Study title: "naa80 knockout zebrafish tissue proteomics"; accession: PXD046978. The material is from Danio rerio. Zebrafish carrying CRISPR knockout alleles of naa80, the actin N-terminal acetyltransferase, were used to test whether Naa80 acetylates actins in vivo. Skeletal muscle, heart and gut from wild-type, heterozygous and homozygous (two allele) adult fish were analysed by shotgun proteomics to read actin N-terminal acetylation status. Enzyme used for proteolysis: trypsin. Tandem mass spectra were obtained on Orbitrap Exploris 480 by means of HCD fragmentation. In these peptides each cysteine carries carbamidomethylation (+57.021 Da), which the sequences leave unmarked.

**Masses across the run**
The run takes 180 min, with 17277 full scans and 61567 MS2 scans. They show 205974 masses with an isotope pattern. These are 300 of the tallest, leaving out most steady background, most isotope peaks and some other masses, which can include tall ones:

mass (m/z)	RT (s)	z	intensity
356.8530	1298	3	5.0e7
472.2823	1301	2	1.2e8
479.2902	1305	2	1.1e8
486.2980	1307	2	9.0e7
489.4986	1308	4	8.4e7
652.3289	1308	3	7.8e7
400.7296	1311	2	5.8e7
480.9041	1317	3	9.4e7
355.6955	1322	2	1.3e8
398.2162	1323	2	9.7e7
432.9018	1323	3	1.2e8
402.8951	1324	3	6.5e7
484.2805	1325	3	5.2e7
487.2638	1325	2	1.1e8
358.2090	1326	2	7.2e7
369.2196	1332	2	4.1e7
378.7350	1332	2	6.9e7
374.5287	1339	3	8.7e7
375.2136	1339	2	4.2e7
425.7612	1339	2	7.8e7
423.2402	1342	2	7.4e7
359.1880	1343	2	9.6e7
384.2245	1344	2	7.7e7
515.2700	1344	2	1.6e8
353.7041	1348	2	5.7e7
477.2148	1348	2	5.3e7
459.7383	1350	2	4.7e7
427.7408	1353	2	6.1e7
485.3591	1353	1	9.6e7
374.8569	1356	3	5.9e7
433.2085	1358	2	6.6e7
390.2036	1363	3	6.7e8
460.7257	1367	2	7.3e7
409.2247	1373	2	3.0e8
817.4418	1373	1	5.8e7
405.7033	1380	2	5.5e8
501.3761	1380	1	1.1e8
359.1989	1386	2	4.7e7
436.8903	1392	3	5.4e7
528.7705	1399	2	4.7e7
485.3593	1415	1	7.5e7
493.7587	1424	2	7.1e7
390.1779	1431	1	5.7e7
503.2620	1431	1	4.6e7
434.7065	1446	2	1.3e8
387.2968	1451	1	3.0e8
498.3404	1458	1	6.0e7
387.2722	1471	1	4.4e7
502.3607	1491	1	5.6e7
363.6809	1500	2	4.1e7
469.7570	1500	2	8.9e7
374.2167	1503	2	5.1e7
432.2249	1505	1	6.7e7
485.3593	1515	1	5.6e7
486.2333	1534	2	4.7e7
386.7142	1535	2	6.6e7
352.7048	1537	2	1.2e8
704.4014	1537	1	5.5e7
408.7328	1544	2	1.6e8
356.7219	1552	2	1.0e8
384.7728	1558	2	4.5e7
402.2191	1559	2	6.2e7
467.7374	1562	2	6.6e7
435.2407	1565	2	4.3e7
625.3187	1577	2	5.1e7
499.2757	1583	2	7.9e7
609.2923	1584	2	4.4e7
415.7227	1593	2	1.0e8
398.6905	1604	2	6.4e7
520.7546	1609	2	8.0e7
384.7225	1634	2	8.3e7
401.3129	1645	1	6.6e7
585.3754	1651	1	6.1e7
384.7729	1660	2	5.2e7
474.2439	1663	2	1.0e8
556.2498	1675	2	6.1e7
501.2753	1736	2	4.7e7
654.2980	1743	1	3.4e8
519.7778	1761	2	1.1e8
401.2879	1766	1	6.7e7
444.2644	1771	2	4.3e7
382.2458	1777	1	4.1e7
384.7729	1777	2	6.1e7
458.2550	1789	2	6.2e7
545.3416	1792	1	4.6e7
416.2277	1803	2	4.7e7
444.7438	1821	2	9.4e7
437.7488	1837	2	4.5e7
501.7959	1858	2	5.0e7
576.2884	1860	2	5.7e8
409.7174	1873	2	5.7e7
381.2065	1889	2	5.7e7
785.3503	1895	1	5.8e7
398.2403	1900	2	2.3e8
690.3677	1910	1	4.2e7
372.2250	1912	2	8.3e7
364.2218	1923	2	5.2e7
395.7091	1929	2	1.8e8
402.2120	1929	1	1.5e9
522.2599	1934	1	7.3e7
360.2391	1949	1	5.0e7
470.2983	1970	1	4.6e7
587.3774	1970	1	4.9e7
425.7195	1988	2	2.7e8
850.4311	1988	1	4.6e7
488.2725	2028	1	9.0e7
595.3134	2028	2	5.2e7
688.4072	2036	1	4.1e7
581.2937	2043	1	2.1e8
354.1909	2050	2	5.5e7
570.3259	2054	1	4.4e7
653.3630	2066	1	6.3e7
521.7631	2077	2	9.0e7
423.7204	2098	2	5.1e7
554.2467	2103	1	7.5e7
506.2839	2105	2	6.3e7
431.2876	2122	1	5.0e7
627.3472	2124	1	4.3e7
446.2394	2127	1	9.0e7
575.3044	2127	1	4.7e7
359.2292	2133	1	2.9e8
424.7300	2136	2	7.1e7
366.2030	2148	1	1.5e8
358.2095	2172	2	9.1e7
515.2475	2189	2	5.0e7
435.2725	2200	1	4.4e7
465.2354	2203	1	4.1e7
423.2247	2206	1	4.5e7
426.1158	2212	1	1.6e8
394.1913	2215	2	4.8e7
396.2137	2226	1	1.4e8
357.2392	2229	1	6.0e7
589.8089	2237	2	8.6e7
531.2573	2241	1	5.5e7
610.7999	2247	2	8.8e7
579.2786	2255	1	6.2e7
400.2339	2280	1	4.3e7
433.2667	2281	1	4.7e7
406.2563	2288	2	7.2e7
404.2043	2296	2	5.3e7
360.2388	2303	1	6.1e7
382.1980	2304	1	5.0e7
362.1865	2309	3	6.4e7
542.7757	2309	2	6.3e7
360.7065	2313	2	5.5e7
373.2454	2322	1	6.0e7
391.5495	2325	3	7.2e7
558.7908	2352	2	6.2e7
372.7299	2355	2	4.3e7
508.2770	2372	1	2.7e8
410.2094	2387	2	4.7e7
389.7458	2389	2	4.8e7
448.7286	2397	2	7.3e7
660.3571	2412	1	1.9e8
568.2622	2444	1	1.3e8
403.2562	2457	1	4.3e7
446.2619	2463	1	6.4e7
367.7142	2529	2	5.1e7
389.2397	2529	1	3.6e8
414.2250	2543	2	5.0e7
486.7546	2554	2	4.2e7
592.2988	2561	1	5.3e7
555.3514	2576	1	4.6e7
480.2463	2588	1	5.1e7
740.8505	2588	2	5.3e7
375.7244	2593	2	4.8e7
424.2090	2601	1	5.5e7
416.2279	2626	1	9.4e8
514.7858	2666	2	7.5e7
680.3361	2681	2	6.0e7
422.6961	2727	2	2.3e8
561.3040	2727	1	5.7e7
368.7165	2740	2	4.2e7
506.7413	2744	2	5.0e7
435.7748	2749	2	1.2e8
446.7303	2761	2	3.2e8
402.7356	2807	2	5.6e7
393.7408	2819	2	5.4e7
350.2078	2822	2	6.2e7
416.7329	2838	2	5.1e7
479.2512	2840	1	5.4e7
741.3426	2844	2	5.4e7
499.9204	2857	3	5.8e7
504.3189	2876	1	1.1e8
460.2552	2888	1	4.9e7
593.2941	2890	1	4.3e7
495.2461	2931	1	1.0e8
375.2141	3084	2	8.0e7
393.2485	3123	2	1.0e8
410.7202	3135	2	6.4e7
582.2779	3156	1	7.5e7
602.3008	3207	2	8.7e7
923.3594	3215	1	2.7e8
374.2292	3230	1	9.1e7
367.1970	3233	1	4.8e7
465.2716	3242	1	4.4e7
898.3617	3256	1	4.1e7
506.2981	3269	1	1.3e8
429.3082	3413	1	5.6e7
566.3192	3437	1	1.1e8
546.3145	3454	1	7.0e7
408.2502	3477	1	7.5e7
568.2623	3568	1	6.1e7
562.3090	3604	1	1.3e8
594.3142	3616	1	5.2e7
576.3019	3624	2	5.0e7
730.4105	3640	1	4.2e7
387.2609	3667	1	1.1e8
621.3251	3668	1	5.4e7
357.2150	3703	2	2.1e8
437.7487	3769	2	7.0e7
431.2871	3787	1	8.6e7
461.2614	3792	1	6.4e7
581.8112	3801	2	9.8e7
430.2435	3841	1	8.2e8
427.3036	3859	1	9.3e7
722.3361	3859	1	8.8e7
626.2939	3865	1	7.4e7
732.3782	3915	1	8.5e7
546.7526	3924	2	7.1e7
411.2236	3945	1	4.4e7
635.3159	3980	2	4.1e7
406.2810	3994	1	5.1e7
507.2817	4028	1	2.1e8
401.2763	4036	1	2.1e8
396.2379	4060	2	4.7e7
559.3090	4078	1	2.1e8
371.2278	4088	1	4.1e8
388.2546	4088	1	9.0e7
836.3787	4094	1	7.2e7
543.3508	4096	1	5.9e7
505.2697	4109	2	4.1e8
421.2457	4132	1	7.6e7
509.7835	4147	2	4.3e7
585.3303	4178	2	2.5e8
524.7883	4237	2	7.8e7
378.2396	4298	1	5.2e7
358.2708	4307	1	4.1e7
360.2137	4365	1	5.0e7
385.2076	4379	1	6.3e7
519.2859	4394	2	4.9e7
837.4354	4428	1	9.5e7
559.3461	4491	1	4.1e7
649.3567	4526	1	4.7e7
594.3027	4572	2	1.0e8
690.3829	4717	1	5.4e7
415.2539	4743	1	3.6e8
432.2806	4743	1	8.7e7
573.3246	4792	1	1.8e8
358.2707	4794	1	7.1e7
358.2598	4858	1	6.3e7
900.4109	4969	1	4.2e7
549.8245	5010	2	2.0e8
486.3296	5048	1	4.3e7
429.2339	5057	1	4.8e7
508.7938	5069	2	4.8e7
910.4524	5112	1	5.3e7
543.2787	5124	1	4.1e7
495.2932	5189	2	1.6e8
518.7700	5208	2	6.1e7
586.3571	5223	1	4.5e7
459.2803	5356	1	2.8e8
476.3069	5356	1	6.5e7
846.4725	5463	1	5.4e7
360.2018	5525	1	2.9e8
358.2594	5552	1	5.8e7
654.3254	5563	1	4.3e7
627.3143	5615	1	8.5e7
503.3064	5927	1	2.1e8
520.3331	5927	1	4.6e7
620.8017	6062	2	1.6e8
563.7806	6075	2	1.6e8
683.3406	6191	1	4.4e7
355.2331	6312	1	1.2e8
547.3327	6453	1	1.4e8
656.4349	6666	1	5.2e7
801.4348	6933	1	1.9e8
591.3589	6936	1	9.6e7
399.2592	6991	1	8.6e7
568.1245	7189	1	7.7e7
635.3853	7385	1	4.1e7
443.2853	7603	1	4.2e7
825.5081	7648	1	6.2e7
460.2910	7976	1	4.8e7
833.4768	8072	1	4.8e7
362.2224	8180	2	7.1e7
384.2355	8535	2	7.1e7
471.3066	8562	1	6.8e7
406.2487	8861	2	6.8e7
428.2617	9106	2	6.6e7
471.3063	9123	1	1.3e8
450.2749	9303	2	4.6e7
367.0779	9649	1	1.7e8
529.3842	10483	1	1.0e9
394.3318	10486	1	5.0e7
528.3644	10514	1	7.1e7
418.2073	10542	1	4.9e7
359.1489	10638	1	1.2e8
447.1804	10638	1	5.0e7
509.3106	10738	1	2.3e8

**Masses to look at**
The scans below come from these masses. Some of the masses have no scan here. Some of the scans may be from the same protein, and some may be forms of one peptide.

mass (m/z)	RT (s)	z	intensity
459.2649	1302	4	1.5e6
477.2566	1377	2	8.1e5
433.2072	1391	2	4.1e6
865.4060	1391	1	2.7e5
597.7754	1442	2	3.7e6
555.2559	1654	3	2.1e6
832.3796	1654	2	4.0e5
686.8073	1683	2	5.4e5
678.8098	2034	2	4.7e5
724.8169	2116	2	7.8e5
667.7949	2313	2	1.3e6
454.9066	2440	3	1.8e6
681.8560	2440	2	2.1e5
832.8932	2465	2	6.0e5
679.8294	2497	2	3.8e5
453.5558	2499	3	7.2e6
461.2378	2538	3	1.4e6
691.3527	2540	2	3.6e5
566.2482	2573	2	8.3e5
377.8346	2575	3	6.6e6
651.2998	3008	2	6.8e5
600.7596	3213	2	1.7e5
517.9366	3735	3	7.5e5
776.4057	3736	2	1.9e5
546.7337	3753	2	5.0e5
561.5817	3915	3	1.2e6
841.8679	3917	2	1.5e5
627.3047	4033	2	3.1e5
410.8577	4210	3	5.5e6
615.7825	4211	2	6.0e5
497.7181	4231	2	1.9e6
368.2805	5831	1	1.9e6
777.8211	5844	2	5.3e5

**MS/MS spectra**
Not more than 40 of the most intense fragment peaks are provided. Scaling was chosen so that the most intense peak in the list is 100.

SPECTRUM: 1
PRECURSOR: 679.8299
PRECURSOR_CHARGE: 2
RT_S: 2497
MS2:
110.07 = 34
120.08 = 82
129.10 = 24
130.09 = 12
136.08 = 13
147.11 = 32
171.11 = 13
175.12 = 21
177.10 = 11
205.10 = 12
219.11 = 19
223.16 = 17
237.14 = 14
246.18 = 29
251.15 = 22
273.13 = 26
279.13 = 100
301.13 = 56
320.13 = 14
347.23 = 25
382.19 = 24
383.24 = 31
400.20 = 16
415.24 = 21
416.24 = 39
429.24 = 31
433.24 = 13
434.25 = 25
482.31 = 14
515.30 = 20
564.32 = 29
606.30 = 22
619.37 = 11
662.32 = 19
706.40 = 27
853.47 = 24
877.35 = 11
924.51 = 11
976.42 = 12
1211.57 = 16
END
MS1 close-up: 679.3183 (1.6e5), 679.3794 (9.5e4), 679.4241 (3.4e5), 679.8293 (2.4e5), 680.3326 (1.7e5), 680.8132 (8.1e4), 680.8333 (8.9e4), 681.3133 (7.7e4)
Peaks accounted for: y1 +K = 147.11, y2 +V = 246.18, y3 +H = 383.24, y4 +V = 482.31, y5 +H = 619.37, y6 +S = 706.40, y7 +F = 853.47, y8 +A = 924.51, y11 +GDD = 1211.57, y11(2+) = 606.30, b2 +FG = 205.10, b3 +D = 320.13, b8 = 877.35, b9 +V = 976.42, y1-18 = 129.10, y1-17 = 130.09, a2 = 177.10, int(AF) = 219.11, int(HV) = 237.14, imm. H = 110.07, imm. F = 120.08
Assignment: FGDDAFSHVHVK
Certainty: 0.99

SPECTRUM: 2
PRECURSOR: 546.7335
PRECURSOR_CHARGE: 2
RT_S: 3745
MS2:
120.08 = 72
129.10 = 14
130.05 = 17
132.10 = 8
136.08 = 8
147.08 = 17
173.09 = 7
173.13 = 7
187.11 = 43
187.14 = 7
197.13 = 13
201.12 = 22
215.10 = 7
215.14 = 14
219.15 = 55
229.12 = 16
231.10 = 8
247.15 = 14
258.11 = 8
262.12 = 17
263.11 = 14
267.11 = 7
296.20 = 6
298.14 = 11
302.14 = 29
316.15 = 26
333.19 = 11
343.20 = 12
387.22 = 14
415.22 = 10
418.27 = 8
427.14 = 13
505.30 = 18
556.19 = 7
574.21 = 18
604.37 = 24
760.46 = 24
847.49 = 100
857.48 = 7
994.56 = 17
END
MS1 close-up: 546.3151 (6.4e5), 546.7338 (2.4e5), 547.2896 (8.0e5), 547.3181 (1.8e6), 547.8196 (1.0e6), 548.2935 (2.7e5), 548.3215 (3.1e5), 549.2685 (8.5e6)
Peaks accounted for: y1 +Q = 147.08, b2 +EH = 267.11, b3 +C = 427.14, b4 +F = 574.21, y1-17 = 130.05, y2-17 = 258.11, b4-18 = 556.19, imm. F = 120.08
Assignment: EHCFPFQQ
Certainty: 0.45

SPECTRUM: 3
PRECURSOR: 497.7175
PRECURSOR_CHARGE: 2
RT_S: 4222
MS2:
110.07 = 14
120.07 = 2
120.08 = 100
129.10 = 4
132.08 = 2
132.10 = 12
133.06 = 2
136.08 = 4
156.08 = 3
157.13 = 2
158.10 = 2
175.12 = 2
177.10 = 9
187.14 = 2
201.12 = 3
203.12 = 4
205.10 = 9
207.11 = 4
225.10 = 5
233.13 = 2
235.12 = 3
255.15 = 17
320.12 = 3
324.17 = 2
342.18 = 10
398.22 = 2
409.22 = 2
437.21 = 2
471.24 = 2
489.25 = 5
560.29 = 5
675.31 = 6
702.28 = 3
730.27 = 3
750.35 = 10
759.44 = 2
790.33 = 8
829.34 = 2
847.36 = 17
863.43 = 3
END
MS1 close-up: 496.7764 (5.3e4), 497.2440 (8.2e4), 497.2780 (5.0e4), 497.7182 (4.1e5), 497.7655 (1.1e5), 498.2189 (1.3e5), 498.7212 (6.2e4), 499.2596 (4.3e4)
Compared with scan 1, this peptide measures about 364.22 Da lighter. Recurring here: that scan's b2 and b3. Moved by the same mass: scan 1's y5 to 255.15 (y2 here), y6 to 342.18 (y3 here), y7 to 489.25 (y4 here), y8 to 560.29 (y5 here), y11 to 847.36 (y8 here).
Peaks accounted for: y2 +HV = 255.15, y3 +S = 342.18, y4 +F = 489.25, y5 +A = 560.29, y6 +D = 675.31, y7 +D = 790.33, y8 +G = 847.36, b2 +FG = 205.10, b3 +D = 320.12, y3-18 = 324.17, y4-18 = 471.24, y8-18 = 829.34, a2 = 177.10, int(SH) = 225.10, imm. H = 110.07, imm. F = 120.08
Assignment: FGDDAFSHV
Certainty: 0.99

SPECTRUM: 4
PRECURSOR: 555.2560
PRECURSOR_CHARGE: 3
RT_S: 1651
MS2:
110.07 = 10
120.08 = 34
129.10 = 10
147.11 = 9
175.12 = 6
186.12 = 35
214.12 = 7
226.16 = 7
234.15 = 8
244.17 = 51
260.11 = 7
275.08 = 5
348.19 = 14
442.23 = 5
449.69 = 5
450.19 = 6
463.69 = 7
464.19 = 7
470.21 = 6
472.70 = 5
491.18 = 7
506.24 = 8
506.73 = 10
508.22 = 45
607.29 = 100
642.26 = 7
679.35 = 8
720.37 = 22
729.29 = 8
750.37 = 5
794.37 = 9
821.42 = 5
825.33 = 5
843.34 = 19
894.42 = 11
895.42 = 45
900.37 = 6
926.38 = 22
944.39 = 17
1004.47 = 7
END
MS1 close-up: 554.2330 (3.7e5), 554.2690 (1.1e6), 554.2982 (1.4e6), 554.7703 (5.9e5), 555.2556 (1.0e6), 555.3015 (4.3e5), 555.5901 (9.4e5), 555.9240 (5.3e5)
Peaks accounted for: y1 +K = 147.11, y2 +S = 234.15, y3 +N = 348.19, y4 +C = 508.22, y5 +V = 607.29, y6 +I = 720.37, y7 +T = 821.42, b4 = 470.21, b6 +GD = 642.26, b7 +S = 729.29, b8 +N = 843.34, b9 +T = 944.39, b9(2+) = 472.70, y1-18 = 129.10, b8-18 = 825.33, b9-18 = 926.38, b9-18(2+) = 463.69, b9-17(2+) = 464.19, int(VC) = 260.11, int(CN) = 275.08, imm. H = 110.07, imm. F = 120.08
Assignment: FNAHGDSNTIVCNSK
Certainty: 0.99

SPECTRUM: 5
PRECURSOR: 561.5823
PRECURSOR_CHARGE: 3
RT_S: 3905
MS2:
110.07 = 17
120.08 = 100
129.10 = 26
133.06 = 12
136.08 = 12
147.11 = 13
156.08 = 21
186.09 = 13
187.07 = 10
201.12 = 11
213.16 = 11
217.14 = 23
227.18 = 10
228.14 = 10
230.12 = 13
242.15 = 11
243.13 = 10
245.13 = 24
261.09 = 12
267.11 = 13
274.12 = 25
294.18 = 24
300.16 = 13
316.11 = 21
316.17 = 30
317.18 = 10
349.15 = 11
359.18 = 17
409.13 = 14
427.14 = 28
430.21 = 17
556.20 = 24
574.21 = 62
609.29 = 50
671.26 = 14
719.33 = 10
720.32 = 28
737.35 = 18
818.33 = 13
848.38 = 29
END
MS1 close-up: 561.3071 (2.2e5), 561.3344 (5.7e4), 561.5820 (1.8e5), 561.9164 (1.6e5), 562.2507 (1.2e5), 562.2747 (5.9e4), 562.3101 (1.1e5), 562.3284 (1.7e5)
Peaks accounted for: y1 +K = 147.11, y2 +F = 294.18, y5 +GEE = 609.29, y6 +Q = 737.35, b2 +EH = 267.11, b3 +C = 427.14, b4 +F = 574.21, b5 +P = 671.26, b6 +F = 818.33, y1-18 = 129.10, y6-18 = 719.33, y6-17 = 720.32, y7-17 = 848.38, b3-18 = 409.13, b4-18 = 556.20, int(QG) = 186.09, int(GE) = 187.07, int(FP-28) = 217.14, int(FP) = 245.13, int(GEE) = 316.11, imm. H = 110.07, imm. F = 120.08
Assignment: EHCFPFQQGEEFK
Certainty: 0.99

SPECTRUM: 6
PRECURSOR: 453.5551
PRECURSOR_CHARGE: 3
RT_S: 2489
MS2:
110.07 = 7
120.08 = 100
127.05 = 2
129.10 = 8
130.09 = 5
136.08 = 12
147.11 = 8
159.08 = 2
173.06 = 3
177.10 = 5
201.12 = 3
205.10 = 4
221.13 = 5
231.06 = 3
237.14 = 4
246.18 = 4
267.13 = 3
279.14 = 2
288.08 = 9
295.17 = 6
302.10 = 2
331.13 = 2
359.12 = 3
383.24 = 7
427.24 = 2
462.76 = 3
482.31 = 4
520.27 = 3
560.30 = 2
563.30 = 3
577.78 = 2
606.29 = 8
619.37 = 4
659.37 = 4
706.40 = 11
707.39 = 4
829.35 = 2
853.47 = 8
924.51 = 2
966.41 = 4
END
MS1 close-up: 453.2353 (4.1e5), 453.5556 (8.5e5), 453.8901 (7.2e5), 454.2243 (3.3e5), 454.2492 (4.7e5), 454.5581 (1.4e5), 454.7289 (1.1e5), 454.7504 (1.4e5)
Same neutral mass as scan 1, in a different charge state and at about the same time. Shared peaks include scan 1's y2, y3, y4, y5, y6, y7, y8 and y11(2+).
Peaks accounted for: y1 +K = 147.11, y2 +V = 246.18, y3 +H = 383.24, y4 +V = 482.31, y5 +H = 619.37, y6 +S = 706.40, y7 +F = 853.47, y7(2+) = 427.24, y8 +A = 924.51, y8(2+) = 462.76, y9(2+) +D = 520.27, y10(2+) +D = 577.78, y11(2+) +G = 606.29, b2 +FG = 205.10, y1-18 = 129.10, y1-17 = 130.09, a2 = 177.10, int(GD) = 173.06, int(DD) = 231.06, int(HV) = 237.14, int(GDD) = 288.08, int(DDA) = 302.10, int(GDDA) = 359.12, imm. H = 110.07, imm. F = 120.08
Assignment: FGDDAFSHVHVK
Certainty: 0.99

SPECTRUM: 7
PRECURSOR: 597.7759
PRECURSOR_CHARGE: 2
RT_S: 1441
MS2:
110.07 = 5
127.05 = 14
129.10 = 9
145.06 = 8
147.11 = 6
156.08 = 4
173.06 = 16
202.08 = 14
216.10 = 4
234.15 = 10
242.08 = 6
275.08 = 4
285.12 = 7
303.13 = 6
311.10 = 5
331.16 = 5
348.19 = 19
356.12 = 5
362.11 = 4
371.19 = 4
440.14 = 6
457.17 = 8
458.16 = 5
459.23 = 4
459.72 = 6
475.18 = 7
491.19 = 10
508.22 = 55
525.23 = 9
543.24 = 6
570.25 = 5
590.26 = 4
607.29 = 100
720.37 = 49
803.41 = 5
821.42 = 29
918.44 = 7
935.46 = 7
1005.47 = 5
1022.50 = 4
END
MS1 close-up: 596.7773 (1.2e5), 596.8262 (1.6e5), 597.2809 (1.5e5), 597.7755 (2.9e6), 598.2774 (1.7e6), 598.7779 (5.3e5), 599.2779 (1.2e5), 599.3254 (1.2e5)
Compared with scan 4, this peptide measures about 469.21 Da lighter. Shared peaks include that scan's y1, y2, y3, y4, y5, y6 and y7. Moved by the same mass: scan 4's b6 to 173.06 (b2 here), b9 to 475.18 (b5 here).
Peaks accounted for: y1 +K = 147.11, y2 +S = 234.15, y3 +N = 348.19, y4 +C = 508.22, y5 +V = 607.29, y6 +I = 720.37, y7 +T = 821.42, y8 +N = 935.46, y9 +S = 1022.50, b2 +GD = 173.06, b5 +SNT = 475.18, y1-18 = 129.10, y3-17 = 331.16, y4-17 = 491.19, y5-17 = 590.26, y7-18 = 803.41, y8-17 = 918.44, y8-18(2+) = 459.23, y8-17(2+) = 459.72, y9-17 = 1005.47, b3-18 = 242.08, b4-18 = 356.12, b5-18 = 457.17, b5-17 = 458.16, b6-18 = 570.25, a2 = 145.06, int(SN) = 202.08, int(NT) = 216.10, int(CN) = 275.08, int(SNT-18) = 285.12, int(SNT) = 303.13, int(CNS) = 362.11
Assignment: GDSNTIVCNSK
Certainty: 0.99

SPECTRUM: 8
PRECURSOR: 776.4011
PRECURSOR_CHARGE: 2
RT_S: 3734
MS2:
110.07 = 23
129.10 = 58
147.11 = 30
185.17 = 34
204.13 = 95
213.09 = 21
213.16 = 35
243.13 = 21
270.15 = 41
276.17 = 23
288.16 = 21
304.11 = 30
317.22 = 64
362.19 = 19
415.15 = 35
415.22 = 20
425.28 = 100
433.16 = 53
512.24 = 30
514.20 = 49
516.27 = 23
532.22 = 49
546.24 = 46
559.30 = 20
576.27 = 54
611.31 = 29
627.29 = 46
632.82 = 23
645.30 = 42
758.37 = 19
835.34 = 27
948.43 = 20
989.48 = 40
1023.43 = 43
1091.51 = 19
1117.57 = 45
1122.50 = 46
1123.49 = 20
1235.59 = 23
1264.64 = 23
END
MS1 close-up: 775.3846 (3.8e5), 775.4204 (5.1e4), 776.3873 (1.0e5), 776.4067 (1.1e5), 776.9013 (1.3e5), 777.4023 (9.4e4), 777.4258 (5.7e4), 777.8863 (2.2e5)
Peaks accounted for: y1 +K = 147.11, y2 +G = 204.13, y3 +I = 317.22, y9 = 989.48, y10 +K = 1117.57, y10(2+) = 559.30, y11 +F = 1264.64, y11(2+) = 632.82, b3 +STV = 288.16, b9 = 1023.43, b10 +V = 1122.50, b11 +I = 1235.59, y1-18 = 129.10, b3-18 = 270.15
Assignment: STVFKDDDDVIIGK
Certainty: 0.99

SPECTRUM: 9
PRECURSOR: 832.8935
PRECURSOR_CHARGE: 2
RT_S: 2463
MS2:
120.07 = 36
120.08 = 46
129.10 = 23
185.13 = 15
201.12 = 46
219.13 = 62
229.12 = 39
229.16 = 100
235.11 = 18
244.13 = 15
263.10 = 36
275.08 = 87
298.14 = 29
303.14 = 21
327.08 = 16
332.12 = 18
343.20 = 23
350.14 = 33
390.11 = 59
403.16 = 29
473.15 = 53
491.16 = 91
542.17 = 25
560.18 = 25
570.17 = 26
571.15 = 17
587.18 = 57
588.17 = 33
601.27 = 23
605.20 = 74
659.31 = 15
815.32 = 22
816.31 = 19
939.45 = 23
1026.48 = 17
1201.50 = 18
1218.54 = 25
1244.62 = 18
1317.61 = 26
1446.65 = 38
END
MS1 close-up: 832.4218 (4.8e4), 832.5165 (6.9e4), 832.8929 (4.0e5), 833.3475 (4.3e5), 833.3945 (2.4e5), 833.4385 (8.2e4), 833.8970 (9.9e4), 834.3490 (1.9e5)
Peaks accounted for: y1 +T = 120.07, y2 +V = 219.13, y12 = 1244.62, b2 +FD = 263.10, b3 +S = 350.14, b12 = 1218.54, b13 +V = 1317.61, b13(2+) = 659.31, b14 +E = 1446.65, y2-18 = 201.12, b3-18 = 332.12, b4-18 = 403.16, b12-17(2+) = 601.27, a2 = 235.11, int(PEA) = 298.14, imm. F = 120.08
Assignment: FDSASNGNKPEAVEVT
Certainty: 0.90

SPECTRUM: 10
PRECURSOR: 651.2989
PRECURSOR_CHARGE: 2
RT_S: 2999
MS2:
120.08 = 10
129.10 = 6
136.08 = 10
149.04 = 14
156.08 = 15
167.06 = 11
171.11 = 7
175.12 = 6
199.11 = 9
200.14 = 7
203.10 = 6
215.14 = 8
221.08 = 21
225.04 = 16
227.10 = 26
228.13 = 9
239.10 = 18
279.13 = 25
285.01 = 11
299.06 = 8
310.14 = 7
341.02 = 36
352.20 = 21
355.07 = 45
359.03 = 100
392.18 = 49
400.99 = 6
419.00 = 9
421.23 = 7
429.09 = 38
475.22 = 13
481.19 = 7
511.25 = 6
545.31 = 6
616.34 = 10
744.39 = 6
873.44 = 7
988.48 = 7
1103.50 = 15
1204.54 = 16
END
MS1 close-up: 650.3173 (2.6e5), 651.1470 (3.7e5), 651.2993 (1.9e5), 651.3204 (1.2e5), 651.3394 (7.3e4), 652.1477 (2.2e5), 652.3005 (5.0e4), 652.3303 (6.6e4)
Peaks accounted for: y1 +R = 175.12, y5 = 545.31, y6 +A = 616.34, y7 +Q = 744.39, y8 +E = 873.44, y9 +D = 988.48, y10 +D = 1103.50, y11 +T = 1204.54, b2 +PT = 199.11, a2 = 171.11
Assignment: PTDDEQAAGLER
Certainty: 0.90

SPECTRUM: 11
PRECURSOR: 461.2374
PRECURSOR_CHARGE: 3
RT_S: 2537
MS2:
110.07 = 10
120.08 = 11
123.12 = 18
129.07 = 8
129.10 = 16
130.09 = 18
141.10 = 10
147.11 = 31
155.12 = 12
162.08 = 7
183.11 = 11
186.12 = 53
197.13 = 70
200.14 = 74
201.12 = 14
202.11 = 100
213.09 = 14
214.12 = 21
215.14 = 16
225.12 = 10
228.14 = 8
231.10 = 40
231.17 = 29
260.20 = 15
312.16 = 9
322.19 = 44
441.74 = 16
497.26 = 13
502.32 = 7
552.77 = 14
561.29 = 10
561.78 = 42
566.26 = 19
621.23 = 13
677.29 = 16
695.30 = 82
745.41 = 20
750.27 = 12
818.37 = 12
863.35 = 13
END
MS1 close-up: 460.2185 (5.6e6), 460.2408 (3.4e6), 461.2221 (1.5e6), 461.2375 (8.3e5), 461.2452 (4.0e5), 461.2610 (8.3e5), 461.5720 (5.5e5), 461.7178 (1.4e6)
Peaks accounted for: y1 +K = 147.11, y2 +L = 260.20, y4 +EL = 502.32, y7 +GAD = 745.41, y8(2+) +H = 441.74, y1-18 = 129.10, y1-17 = 130.09, y9-18(2+) = 497.26, y10-18(2+) = 561.29, y10-17(2+) = 561.78, b2-18 = 225.12, b6-17 = 677.29, b8-17 = 863.35, imm. H = 110.07
Assignment: ELQEHGADELLK
Certainty: 0.90

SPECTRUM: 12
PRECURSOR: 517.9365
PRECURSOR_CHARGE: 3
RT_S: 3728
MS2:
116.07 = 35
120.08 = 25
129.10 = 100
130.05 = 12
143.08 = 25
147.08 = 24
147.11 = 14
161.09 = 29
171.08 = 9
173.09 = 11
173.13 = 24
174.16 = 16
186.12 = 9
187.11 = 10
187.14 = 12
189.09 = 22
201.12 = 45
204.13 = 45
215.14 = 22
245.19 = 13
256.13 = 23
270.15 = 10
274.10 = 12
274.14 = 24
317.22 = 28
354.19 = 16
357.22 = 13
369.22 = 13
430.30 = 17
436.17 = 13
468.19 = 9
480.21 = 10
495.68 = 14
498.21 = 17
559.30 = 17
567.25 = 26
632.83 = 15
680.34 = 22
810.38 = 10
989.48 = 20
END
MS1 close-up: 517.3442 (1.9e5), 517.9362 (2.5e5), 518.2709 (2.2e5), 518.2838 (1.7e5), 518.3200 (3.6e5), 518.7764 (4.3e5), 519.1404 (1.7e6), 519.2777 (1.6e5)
Same neutral mass as scan 8, in a different charge state and at about the same time. Shared peaks include that scan's y1, y2, y3, y9, y10(2+) and y11(2+).
Peaks accounted for: y1 +K = 147.11, y2 +G = 204.13, y3 +I = 317.22, y4 +I = 430.30, y9 = 989.48, y10(2+) +K = 559.30, y11(2+) +F = 632.83, b2 +ST = 189.09, y1-18 = 129.10, y2-18 = 186.12, y2-17 = 187.11, b2-18 = 171.08, b3-18 = 270.15, a2 = 161.09, imm. F = 120.08
Assignment: STVFKDDDDVIIGK
Certainty: 0.99

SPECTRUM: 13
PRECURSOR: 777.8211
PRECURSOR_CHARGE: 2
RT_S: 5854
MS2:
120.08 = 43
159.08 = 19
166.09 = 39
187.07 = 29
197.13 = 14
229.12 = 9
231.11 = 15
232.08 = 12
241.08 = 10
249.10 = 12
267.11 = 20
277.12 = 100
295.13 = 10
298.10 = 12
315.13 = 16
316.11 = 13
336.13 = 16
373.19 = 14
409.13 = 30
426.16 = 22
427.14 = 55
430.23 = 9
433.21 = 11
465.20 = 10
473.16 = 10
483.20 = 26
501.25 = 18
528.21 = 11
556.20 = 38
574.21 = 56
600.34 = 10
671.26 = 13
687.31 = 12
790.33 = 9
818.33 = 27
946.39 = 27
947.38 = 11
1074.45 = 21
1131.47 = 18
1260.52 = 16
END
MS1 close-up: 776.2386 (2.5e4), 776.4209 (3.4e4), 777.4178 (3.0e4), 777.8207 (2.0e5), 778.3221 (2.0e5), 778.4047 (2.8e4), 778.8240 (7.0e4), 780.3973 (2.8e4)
Relative to scan 5, the neutral mass is about 128.10 Da lighter. Recurring here: that scan's b2, b3, b4, b5 and b6. Moved by the same mass: that scan's y2 to 166.09 (y1 here).
Peaks accounted for: y1 +F = 166.09, y2 +E = 295.13, b2 +EH = 267.11, b3 +C = 427.14, b4 +F = 574.21, b5 +P = 671.26, b6 +F = 818.33, b7 +Q = 946.39, b8 +Q = 1074.45, b9 +G = 1131.47, b10 +E = 1260.52, y2-18 = 277.12, b2-18 = 249.10, b3-18 = 409.13, b4-18 = 556.20, a6 = 790.33, int(GE-28) = 159.08, int(GE) = 187.07, int(GEE-18) = 298.10, int(QGE) = 315.13, int(GEE) = 316.11, int(PFQ) = 373.19, int(PFQQ) = 501.25, imm. F = 120.08
Assignment: EHCFPFQQGEEF
Certainty: 0.99

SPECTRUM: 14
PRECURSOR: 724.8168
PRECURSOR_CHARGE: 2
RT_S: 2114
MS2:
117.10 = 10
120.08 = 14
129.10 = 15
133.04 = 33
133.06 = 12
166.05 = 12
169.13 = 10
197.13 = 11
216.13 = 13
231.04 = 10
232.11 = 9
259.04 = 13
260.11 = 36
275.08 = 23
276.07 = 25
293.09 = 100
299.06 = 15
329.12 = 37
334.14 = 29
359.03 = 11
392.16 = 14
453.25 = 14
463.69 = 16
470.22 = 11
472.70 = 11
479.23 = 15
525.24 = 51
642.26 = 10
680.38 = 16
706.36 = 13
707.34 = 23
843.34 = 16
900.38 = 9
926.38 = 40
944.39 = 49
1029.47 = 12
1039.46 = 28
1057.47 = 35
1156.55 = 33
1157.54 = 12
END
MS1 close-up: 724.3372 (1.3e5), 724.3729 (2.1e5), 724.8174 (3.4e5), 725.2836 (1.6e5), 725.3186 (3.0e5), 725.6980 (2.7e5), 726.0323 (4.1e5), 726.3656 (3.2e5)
Against scan 4, the neutral mass is about 215.13 Da lighter. Shared peaks include scan 4's b4, b6, b8, b9 and b9(2+). Moved by the same mass: scan 4's y3 to 133.06 (y1 here), y4 to 293.09 (y2 here), y5 to 392.16 (y3 here).
Peaks accounted for: y1 +N = 133.06, y2 +C = 293.09, y3 +V = 392.16, b4 = 470.22, b6 +GD = 642.26, b8 +SN = 843.34, b9 +T = 944.39, b9(2+) = 472.70, b10 +I = 1057.47, b11 +V = 1156.55, y2-18 = 275.08, y2-17 = 276.07, b9-18 = 926.38, b9-18(2+) = 463.69, b10-18 = 1039.46, a10 = 1029.47, int(VC-28) = 232.11, int(VC) = 260.11, imm. F = 120.08, imm. C(cam) = 133.04
Assignment: FNAHGDSNTIVCN
Certainty: 0.99

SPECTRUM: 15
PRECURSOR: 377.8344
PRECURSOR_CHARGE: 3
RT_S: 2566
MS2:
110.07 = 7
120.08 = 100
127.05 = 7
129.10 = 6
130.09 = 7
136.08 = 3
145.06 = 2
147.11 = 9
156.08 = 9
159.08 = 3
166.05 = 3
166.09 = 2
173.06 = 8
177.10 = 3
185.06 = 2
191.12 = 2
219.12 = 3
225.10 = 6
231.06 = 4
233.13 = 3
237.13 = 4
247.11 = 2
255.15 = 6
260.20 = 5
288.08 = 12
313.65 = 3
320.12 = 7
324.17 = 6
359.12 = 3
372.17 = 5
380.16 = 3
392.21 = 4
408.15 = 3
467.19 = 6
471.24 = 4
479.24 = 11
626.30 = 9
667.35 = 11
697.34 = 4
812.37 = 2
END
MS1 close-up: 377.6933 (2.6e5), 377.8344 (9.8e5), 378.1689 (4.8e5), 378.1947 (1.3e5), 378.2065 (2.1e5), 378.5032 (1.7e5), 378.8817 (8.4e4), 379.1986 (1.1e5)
Compared with scan 3, this peptide measures about 137.06 Da heavier. Shared peaks include that scan's b3. Moved by the same mass: that scan's y2 to 392.21 (y3 here), y3 to 479.24 (y4 here), y4 to 626.30 (y5 here), y5 to 697.34 (y6 here), y6 to 812.37 (y7 here).
Peaks accounted for: y1 +H = 156.08, y2 +V = 255.15, y3 +H = 392.21, y4 +S = 479.24, y5 +F = 626.30, y5(2+) = 313.65, y6 +A = 697.34, y7 +D = 812.37, b3 +FGD = 320.12, y2-18 = 237.13, a2 = 177.10, int(GD-28) = 145.06, int(GD) = 173.06, int(AF-28) = 191.12, int(AF) = 219.12, int(SH) = 225.10, int(DD) = 231.06, int(GDD) = 288.08, int(SHV) = 324.17, int(GDDA) = 359.12, int(FSH) = 372.17, int(FSHV) = 471.24, imm. H = 110.07, imm. F = 120.08
Assignment: FGDDAFSHVH
Certainty: 0.99

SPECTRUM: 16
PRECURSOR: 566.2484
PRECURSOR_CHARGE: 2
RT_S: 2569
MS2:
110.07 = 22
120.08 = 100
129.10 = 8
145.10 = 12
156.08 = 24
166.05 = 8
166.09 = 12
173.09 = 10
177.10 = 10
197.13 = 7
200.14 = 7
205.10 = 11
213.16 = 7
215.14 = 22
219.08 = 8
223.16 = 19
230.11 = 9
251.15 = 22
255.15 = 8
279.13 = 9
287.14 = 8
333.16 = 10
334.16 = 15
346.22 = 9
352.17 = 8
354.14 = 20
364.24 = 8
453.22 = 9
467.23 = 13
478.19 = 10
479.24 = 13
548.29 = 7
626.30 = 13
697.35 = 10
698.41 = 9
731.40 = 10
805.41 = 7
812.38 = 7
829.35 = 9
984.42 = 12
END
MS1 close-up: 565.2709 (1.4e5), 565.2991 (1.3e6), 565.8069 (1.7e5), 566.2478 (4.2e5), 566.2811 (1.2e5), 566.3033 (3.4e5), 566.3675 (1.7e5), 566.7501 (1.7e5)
Same neutral mass as scan 15, in a different charge state and at about the same time. Recurring here: that scan's y1, y2, y4, y5, y6 and y7.
Peaks accounted for: y1 +H = 156.08, y2 +V = 255.15, y4 +SH = 479.24, y5 +F = 626.30, y6 +A = 697.35, y7 +D = 812.38, y9 +GD = 984.42, b2 +FG = 205.10, a2 = 177.10, imm. H = 110.07, imm. F = 120.08
Assignment: FGDDAFSHVH
Certainty: 0.99

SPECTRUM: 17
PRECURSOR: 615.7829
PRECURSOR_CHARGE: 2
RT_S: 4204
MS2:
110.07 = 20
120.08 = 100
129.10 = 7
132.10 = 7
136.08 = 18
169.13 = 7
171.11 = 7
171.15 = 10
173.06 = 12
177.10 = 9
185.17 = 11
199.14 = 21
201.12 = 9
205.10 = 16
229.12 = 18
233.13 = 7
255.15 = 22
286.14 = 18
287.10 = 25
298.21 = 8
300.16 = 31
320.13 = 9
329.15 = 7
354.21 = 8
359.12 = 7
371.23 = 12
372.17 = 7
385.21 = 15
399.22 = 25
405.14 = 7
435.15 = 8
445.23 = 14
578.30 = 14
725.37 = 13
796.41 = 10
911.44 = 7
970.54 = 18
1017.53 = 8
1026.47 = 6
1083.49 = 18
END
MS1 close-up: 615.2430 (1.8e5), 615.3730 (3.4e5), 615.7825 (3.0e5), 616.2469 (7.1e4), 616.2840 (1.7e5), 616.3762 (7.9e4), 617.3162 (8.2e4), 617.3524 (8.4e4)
Relative to scan 16, the neutral mass is about 99.07 Da heavier. The peaks in common include that scan's b2. Shifted by that mass: scan 16's y1 to 255.15 (y2 here), y2 to 354.21 (y3 here), y4 to 578.30 (y5 here), y5 to 725.37 (y6 here), y6 to 796.41 (y7 here).
Peaks accounted for: y2 +HV = 255.15, y3 +V = 354.21, y5 +SH = 578.30, y6 +F = 725.37, y7 +A = 796.41, y8 +D = 911.44, y9 +D = 1026.47, y10 +G = 1083.49, b2 +FG = 205.10, b3 +D = 320.13, b4 +D = 435.15, a2 = 177.10, int(GD) = 173.06, int(GDDA) = 359.12, int(FSH) = 372.17, imm. H = 110.07, imm. F = 120.08
Assignment: FGDDAFSHVHV
Certainty: 0.99

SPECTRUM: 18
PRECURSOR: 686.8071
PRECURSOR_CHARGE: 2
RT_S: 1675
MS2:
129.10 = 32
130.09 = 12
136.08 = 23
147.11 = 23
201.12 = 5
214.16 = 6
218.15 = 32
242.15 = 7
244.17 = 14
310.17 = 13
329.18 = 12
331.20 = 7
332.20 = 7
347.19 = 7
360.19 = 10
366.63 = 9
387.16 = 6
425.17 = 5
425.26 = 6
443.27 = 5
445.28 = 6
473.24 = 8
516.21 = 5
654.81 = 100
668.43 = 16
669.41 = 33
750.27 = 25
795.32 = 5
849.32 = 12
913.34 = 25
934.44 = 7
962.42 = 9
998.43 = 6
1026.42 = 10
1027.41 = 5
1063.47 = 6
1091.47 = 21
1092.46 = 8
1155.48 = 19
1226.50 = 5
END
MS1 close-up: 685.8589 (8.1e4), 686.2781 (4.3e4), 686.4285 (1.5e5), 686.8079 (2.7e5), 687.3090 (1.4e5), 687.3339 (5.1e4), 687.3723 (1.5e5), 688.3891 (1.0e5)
Peaks accounted for: y1 +K = 147.11, y2 +A = 218.15, y3 +E = 347.19, b3 +RDD = 387.16, b4 +E = 516.21, b6 +SM[Oxidation] = 750.27, b7 +Y = 913.34, b8 +I = 1026.42, b9 +E = 1155.48, b10 +A = 1226.50, y1-18 = 129.10, y1-17 = 130.09, y2-17 = 201.12, y3-18 = 329.18, b6-18(2+) = 366.63, b8-64 = 962.42, b9-64 = 1091.47, a8 = 998.43, parent-64(2+) = 654.81, imm. Y = 136.08
Assignment: RDDESM[Oxidation]YIEAK
Certainty: 0.99

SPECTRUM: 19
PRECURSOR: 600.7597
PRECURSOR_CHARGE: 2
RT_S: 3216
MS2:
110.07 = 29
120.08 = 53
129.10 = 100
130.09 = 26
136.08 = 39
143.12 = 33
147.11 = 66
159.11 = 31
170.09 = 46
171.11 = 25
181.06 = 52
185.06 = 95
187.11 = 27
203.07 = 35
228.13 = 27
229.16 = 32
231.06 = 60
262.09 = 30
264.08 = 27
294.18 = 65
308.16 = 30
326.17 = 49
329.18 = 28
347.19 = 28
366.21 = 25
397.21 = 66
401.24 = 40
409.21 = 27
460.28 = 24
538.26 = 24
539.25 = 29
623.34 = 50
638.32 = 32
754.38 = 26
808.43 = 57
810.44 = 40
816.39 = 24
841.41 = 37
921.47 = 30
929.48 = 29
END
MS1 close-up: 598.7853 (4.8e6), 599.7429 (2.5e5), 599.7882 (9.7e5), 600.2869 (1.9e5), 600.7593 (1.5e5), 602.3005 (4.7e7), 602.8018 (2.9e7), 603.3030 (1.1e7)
Peaks accounted for: y1 +K = 147.11, y3 +EA = 347.19, y4 +I = 460.28, y5 +Y = 623.34, y6 +M = 754.38, y7 +S = 841.41, b2 +DD = 231.06, y1-18 = 129.10, y1-17 = 130.09, y3-18 = 329.18, a2 = 203.07, imm. Y = 136.08
Assignment: DDESMYIEAK
Certainty: 0.99

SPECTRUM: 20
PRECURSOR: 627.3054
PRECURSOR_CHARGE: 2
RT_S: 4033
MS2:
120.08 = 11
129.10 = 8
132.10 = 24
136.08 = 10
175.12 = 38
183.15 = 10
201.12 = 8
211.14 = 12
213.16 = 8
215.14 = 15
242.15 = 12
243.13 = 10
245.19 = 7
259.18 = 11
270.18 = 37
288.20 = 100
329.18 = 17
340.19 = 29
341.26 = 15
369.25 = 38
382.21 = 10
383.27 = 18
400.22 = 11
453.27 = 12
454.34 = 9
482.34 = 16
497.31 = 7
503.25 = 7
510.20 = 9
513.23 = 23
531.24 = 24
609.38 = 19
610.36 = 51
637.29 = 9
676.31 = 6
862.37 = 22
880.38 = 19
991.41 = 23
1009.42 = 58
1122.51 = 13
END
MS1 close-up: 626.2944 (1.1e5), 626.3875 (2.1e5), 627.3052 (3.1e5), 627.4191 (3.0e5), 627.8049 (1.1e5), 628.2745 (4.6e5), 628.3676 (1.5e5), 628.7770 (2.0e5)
Peaks accounted for: y1 +L = 132.10, y2 +L = 245.19, b2 +EL = 243.13, b5 +QEH = 637.29, b8 +GAD = 880.38, b9 +E = 1009.42, b10 +L = 1122.51, b6-18 = 676.31, b8-18 = 862.37, b9-18 = 991.41, a2 = 215.14
Assignment: ELQEHGADELL
Certainty: 0.99

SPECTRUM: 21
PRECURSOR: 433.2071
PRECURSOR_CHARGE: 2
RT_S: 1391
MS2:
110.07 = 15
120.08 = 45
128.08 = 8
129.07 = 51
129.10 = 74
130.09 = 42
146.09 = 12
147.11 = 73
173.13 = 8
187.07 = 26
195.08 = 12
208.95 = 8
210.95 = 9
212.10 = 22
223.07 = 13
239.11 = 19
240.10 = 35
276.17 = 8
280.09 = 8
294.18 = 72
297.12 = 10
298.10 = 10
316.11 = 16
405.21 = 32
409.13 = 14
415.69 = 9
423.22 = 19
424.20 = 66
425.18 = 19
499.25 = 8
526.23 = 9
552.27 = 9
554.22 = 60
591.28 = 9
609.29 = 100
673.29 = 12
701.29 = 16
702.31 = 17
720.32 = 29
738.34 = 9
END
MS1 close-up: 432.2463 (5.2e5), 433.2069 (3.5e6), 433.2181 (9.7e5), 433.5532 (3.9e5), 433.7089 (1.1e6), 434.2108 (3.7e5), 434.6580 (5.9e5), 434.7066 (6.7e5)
Relative to scan 5, this peptide measures about 817.33 Da lighter. Recurring here: scan 5's y1, y2 and y5.
Peaks accounted for: y1 +K = 147.11, y2 +F = 294.18, y3 +E = 423.22, y4 +E = 552.27, y5 +G = 609.29, y1-18 = 129.10, y1-17 = 130.09, y2-18 = 276.17, y3-18 = 405.21, y5-18 = 591.28, y6-17 = 720.32, b2-18 = 239.11, b2-17 = 240.10, b3-17 = 297.12, b4-18 = 425.18, b5-18 = 554.22, b6-18 = 701.29, parent-18(2+) = 424.20, int(GE) = 187.07, int(GEE-18) = 298.10, int(GEE) = 316.11, imm. F = 120.08
Assignment: QQGEEFK
Certainty: 0.99

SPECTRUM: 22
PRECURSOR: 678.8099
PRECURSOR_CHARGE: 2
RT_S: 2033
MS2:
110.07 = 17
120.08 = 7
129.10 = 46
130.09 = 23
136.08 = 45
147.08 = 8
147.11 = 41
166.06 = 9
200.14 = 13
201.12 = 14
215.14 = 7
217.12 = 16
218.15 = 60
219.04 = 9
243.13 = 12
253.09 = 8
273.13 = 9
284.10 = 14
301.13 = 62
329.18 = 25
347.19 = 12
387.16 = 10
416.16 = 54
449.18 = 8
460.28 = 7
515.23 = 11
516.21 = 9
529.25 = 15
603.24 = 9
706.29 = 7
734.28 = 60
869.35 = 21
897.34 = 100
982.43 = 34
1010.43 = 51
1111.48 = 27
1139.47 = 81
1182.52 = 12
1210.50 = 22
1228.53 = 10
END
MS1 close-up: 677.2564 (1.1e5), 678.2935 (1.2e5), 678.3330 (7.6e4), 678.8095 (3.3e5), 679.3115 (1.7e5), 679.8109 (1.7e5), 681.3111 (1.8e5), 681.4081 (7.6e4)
Relative to scan 18, the neutral mass is about 15.99 Da lighter. Shared peaks include that scan's b3, y1, y2 and y3. Shifted by that mass: scan 18's b6 to 734.28, b7 to 897.34, b8 to 1010.43, b9 to 1139.47, b10 to 1210.50.
Peaks accounted for: y1 +K = 147.11, y2 +A = 218.15, y3 +E = 347.19, y4 +I = 460.28, b3 +RDD = 387.16, b5 +ES = 603.24, b6 +M = 734.28, b7 +Y = 897.34, b7(2+) = 449.18, b8 +I = 1010.43, b9 +E = 1139.47, b10 +A = 1210.50, y1-18 = 129.10, y1-17 = 130.09, y2-18 = 200.14, y2-17 = 201.12, y3-18 = 329.18, a6 = 706.29, a7 = 869.35, a8 = 982.43, a9 = 1111.48, a10 = 1182.52, int(IE-28) = 215.14, int(IE) = 243.13, imm. Y = 136.08
Assignment: RDDESMYIEAK
Certainty: 0.99

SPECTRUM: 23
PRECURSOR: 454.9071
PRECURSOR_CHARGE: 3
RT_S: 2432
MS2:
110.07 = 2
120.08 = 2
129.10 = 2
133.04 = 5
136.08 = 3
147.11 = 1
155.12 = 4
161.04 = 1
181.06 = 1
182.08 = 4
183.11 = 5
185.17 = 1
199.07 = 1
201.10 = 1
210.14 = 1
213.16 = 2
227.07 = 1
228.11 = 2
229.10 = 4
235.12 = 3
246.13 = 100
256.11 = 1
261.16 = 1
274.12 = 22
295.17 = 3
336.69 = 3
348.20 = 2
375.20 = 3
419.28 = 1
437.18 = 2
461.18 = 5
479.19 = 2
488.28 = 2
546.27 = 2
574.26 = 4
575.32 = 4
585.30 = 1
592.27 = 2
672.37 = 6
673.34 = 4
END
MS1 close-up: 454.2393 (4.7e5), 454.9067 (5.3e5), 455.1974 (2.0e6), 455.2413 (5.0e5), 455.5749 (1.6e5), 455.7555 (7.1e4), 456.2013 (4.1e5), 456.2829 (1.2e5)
Peaks accounted for: y1 +K = 147.11, y2 +N = 261.16, y3 +N = 375.20, y4 +I = 488.28, y5 +S = 575.32, y6 +P = 672.37, y6(2+) = 336.69, b4 = 479.19, b5 +I = 592.27, y1-18 = 129.10, b2-18 = 227.07, b4-18 = 461.18, b5-18 = 574.26, b6-18 = 673.34, imm. H = 110.07
Assignment: EDPHIVPSINNK
Certainty: 0.99

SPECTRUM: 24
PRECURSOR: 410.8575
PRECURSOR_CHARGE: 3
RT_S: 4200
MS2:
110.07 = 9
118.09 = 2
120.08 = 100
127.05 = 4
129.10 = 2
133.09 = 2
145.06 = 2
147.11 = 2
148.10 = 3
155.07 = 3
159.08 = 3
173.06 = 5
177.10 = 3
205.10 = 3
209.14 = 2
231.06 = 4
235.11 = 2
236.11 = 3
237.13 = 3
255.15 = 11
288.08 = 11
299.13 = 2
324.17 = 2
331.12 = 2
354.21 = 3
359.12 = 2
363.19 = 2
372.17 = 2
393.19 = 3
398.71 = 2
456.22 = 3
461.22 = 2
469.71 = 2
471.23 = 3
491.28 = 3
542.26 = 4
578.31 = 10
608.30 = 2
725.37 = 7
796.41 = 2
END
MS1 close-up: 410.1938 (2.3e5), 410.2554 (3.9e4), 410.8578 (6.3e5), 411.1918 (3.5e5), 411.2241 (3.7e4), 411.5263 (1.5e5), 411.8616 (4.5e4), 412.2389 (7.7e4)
Same neutral mass as scan 17, in a different charge state and at about the same time. Recurring here: that scan's b2, y2, y3, y5, y6 and y7.
Peaks accounted for: y1 +V = 118.09, y2 +H = 255.15, y3 +V = 354.21, y4 +H = 491.28, y5 +S = 578.31, y6 +F = 725.37, y6(2+) = 363.19, y7 +A = 796.41, y7(2+) = 398.71, y8(2+) +D = 456.22, b2 +FG = 205.10, y2-18 = 237.13, a2 = 177.10, int(GD-28) = 145.06, int(GD) = 173.06, int(DD) = 231.06, int(FS) = 235.11, int(GDD) = 288.08, int(SHV) = 324.17, int(GDDA) = 359.12, int(FSH) = 372.17, int(SHVH) = 461.22, int(FSHV) = 471.23, imm. H = 110.07, imm. F = 120.08
Assignment: FGDDAFSHVHV
Certainty: 0.99

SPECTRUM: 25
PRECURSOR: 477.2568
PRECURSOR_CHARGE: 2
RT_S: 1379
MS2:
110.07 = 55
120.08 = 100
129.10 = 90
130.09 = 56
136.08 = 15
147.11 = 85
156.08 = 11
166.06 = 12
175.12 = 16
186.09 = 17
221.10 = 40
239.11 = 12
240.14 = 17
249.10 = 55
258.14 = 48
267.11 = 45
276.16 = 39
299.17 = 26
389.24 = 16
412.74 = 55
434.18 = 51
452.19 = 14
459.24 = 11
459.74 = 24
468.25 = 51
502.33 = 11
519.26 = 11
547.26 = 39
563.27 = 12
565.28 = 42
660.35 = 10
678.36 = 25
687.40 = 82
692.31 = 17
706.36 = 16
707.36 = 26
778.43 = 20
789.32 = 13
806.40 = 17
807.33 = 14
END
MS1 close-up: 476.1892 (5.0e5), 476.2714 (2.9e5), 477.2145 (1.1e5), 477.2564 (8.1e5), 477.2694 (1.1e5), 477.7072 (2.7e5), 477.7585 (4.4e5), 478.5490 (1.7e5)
Peaks accounted for: y1 +K = 147.11, y2 +E = 276.16, y3 +I = 389.24, y4 +L = 502.33, y6 +GQ = 687.40, y7(2+) +H = 412.74, b2 +EH = 267.11, b4 +GQ = 452.19, b5 +L = 565.28, b6 +I = 678.36, y1-18 = 129.10, y1-17 = 130.09, y2-18 = 258.14, b2-18 = 249.10, b4-18 = 434.18, b5-18 = 547.26, b6-18 = 660.35, a2 = 239.11, parent-18(2+) = 468.25, int(GQ) = 186.09, int(GQL) = 299.17, imm. H = 110.07
Assignment: EHGQLIEK
Certainty: 0.99

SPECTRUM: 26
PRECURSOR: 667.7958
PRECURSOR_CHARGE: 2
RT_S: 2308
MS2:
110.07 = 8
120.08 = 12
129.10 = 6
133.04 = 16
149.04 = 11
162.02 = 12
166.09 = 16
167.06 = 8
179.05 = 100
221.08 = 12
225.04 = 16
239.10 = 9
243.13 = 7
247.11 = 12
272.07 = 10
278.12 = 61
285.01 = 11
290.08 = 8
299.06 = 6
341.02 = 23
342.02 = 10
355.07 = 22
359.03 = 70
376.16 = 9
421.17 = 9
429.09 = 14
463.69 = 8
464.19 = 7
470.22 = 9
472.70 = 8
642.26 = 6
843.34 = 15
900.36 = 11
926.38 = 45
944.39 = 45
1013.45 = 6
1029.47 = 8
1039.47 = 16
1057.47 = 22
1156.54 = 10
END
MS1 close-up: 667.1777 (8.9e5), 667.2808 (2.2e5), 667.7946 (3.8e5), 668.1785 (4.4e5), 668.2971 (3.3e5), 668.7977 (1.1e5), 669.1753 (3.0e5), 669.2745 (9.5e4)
Against scan 14, this peptide measures about 114.04 Da lighter. Shared peaks include that scan's b4, b6, b8, b9, b9(2+), b10 and b11. Shifted by that mass: scan 14's y2 to 179.05 (y1 here), y3 to 278.12 (y2 here).
Peaks accounted for: y1 +C = 179.05, y2 +V = 278.12, b4 = 470.22, b6 +GD = 642.26, b8 +SN = 843.34, b9 +T = 944.39, b9(2+) = 472.70, b10 +I = 1057.47, b11 +V = 1156.54, b9-18 = 926.38, b9-18(2+) = 463.69, b9-17(2+) = 464.19, b10-18 = 1039.47, a10 = 1029.47, imm. H = 110.07, imm. F = 120.08, imm. C(cam) = 133.04
Assignment: FNAHGDSNTIVC
Certainty: 0.99

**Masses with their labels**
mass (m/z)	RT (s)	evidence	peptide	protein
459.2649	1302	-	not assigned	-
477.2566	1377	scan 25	EHGQLIEK	xpo1b
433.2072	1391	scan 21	QQGEEFK	lgals2b
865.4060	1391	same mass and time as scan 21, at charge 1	QQGEEFK	lgals2b
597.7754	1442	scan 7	GDSNTIVCNSK	lgals2b
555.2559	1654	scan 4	FNAHGDSNTIVCNSK	lgals2b
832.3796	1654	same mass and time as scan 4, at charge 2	FNAHGDSNTIVCNSK	lgals2b
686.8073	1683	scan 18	RDDESM[Oxidation]YIEAK	arpc2
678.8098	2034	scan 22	RDDESMYIEAK	arpc2
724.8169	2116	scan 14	FNAHGDSNTIVCN	lgals2b
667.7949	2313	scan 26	FNAHGDSNTIVC	lgals2b
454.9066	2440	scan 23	EDPHIVPSINNK	cox5b2
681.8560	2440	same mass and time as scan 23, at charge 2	EDPHIVPSINNK	cox5b2
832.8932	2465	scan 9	FDSASNGNKPEAVEVT	arpc2
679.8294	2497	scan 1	FGDDAFSHVHVK	lgals2b
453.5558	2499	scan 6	FGDDAFSHVHVK	lgals2b
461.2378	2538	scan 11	ELQEHGADELLK	arpc2
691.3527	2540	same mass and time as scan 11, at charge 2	ELQEHGADELLK	arpc2
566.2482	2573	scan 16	FGDDAFSHVH	lgals2b
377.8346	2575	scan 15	FGDDAFSHVH	lgals2b
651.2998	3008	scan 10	PTDDEQAAGLER	cox5b2
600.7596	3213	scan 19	DDESMYIEAK	arpc2
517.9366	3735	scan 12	STVFKDDDDVIIGK	arpc2
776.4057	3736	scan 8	STVFKDDDDVIIGK	arpc2
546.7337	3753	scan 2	EHCFPFQQ (only a guess)	lgals2b, if the peptide is right
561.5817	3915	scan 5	EHCFPFQQGEEFK	lgals2b
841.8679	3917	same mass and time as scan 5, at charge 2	EHCFPFQQGEEFK	lgals2b
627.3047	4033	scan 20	ELQEHGADELL	arpc2
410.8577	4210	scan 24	FGDDAFSHVHV	lgals2b
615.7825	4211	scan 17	FGDDAFSHVHV	lgals2b
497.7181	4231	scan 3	FGDDAFSHV	lgals2b
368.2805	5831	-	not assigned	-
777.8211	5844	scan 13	EHCFPFQQGEEF	lgals2b

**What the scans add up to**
- Scans 1, 3, 4, 5, 6, 7, 13, 14, 15, 16, 17, 21, 24 and 26: 11 peptides of Galectin (lgals2b, A0AB32TSX7). These scans cover residues 52-66, 76-88 and 114-125 of its 136 residues. Scan 2 may belong here too.
- Scans 8, 9, 11, 12, 18, 19, 20 and 22: 6 peptides of Arp2/3 complex 34 kDa subunit (arpc2, Q6P2T5). These scans cover residues 19-34, 66-77, 147-157 and 166-179 of its 299 residues.
- Scans 10 and 23: 2 peptides of Cytochrome c oxidase subunit 5B, mitochondrial (cox5b2, Q0P3U4). These scans cover residues 35-46 and 72-83 of its 126 residues.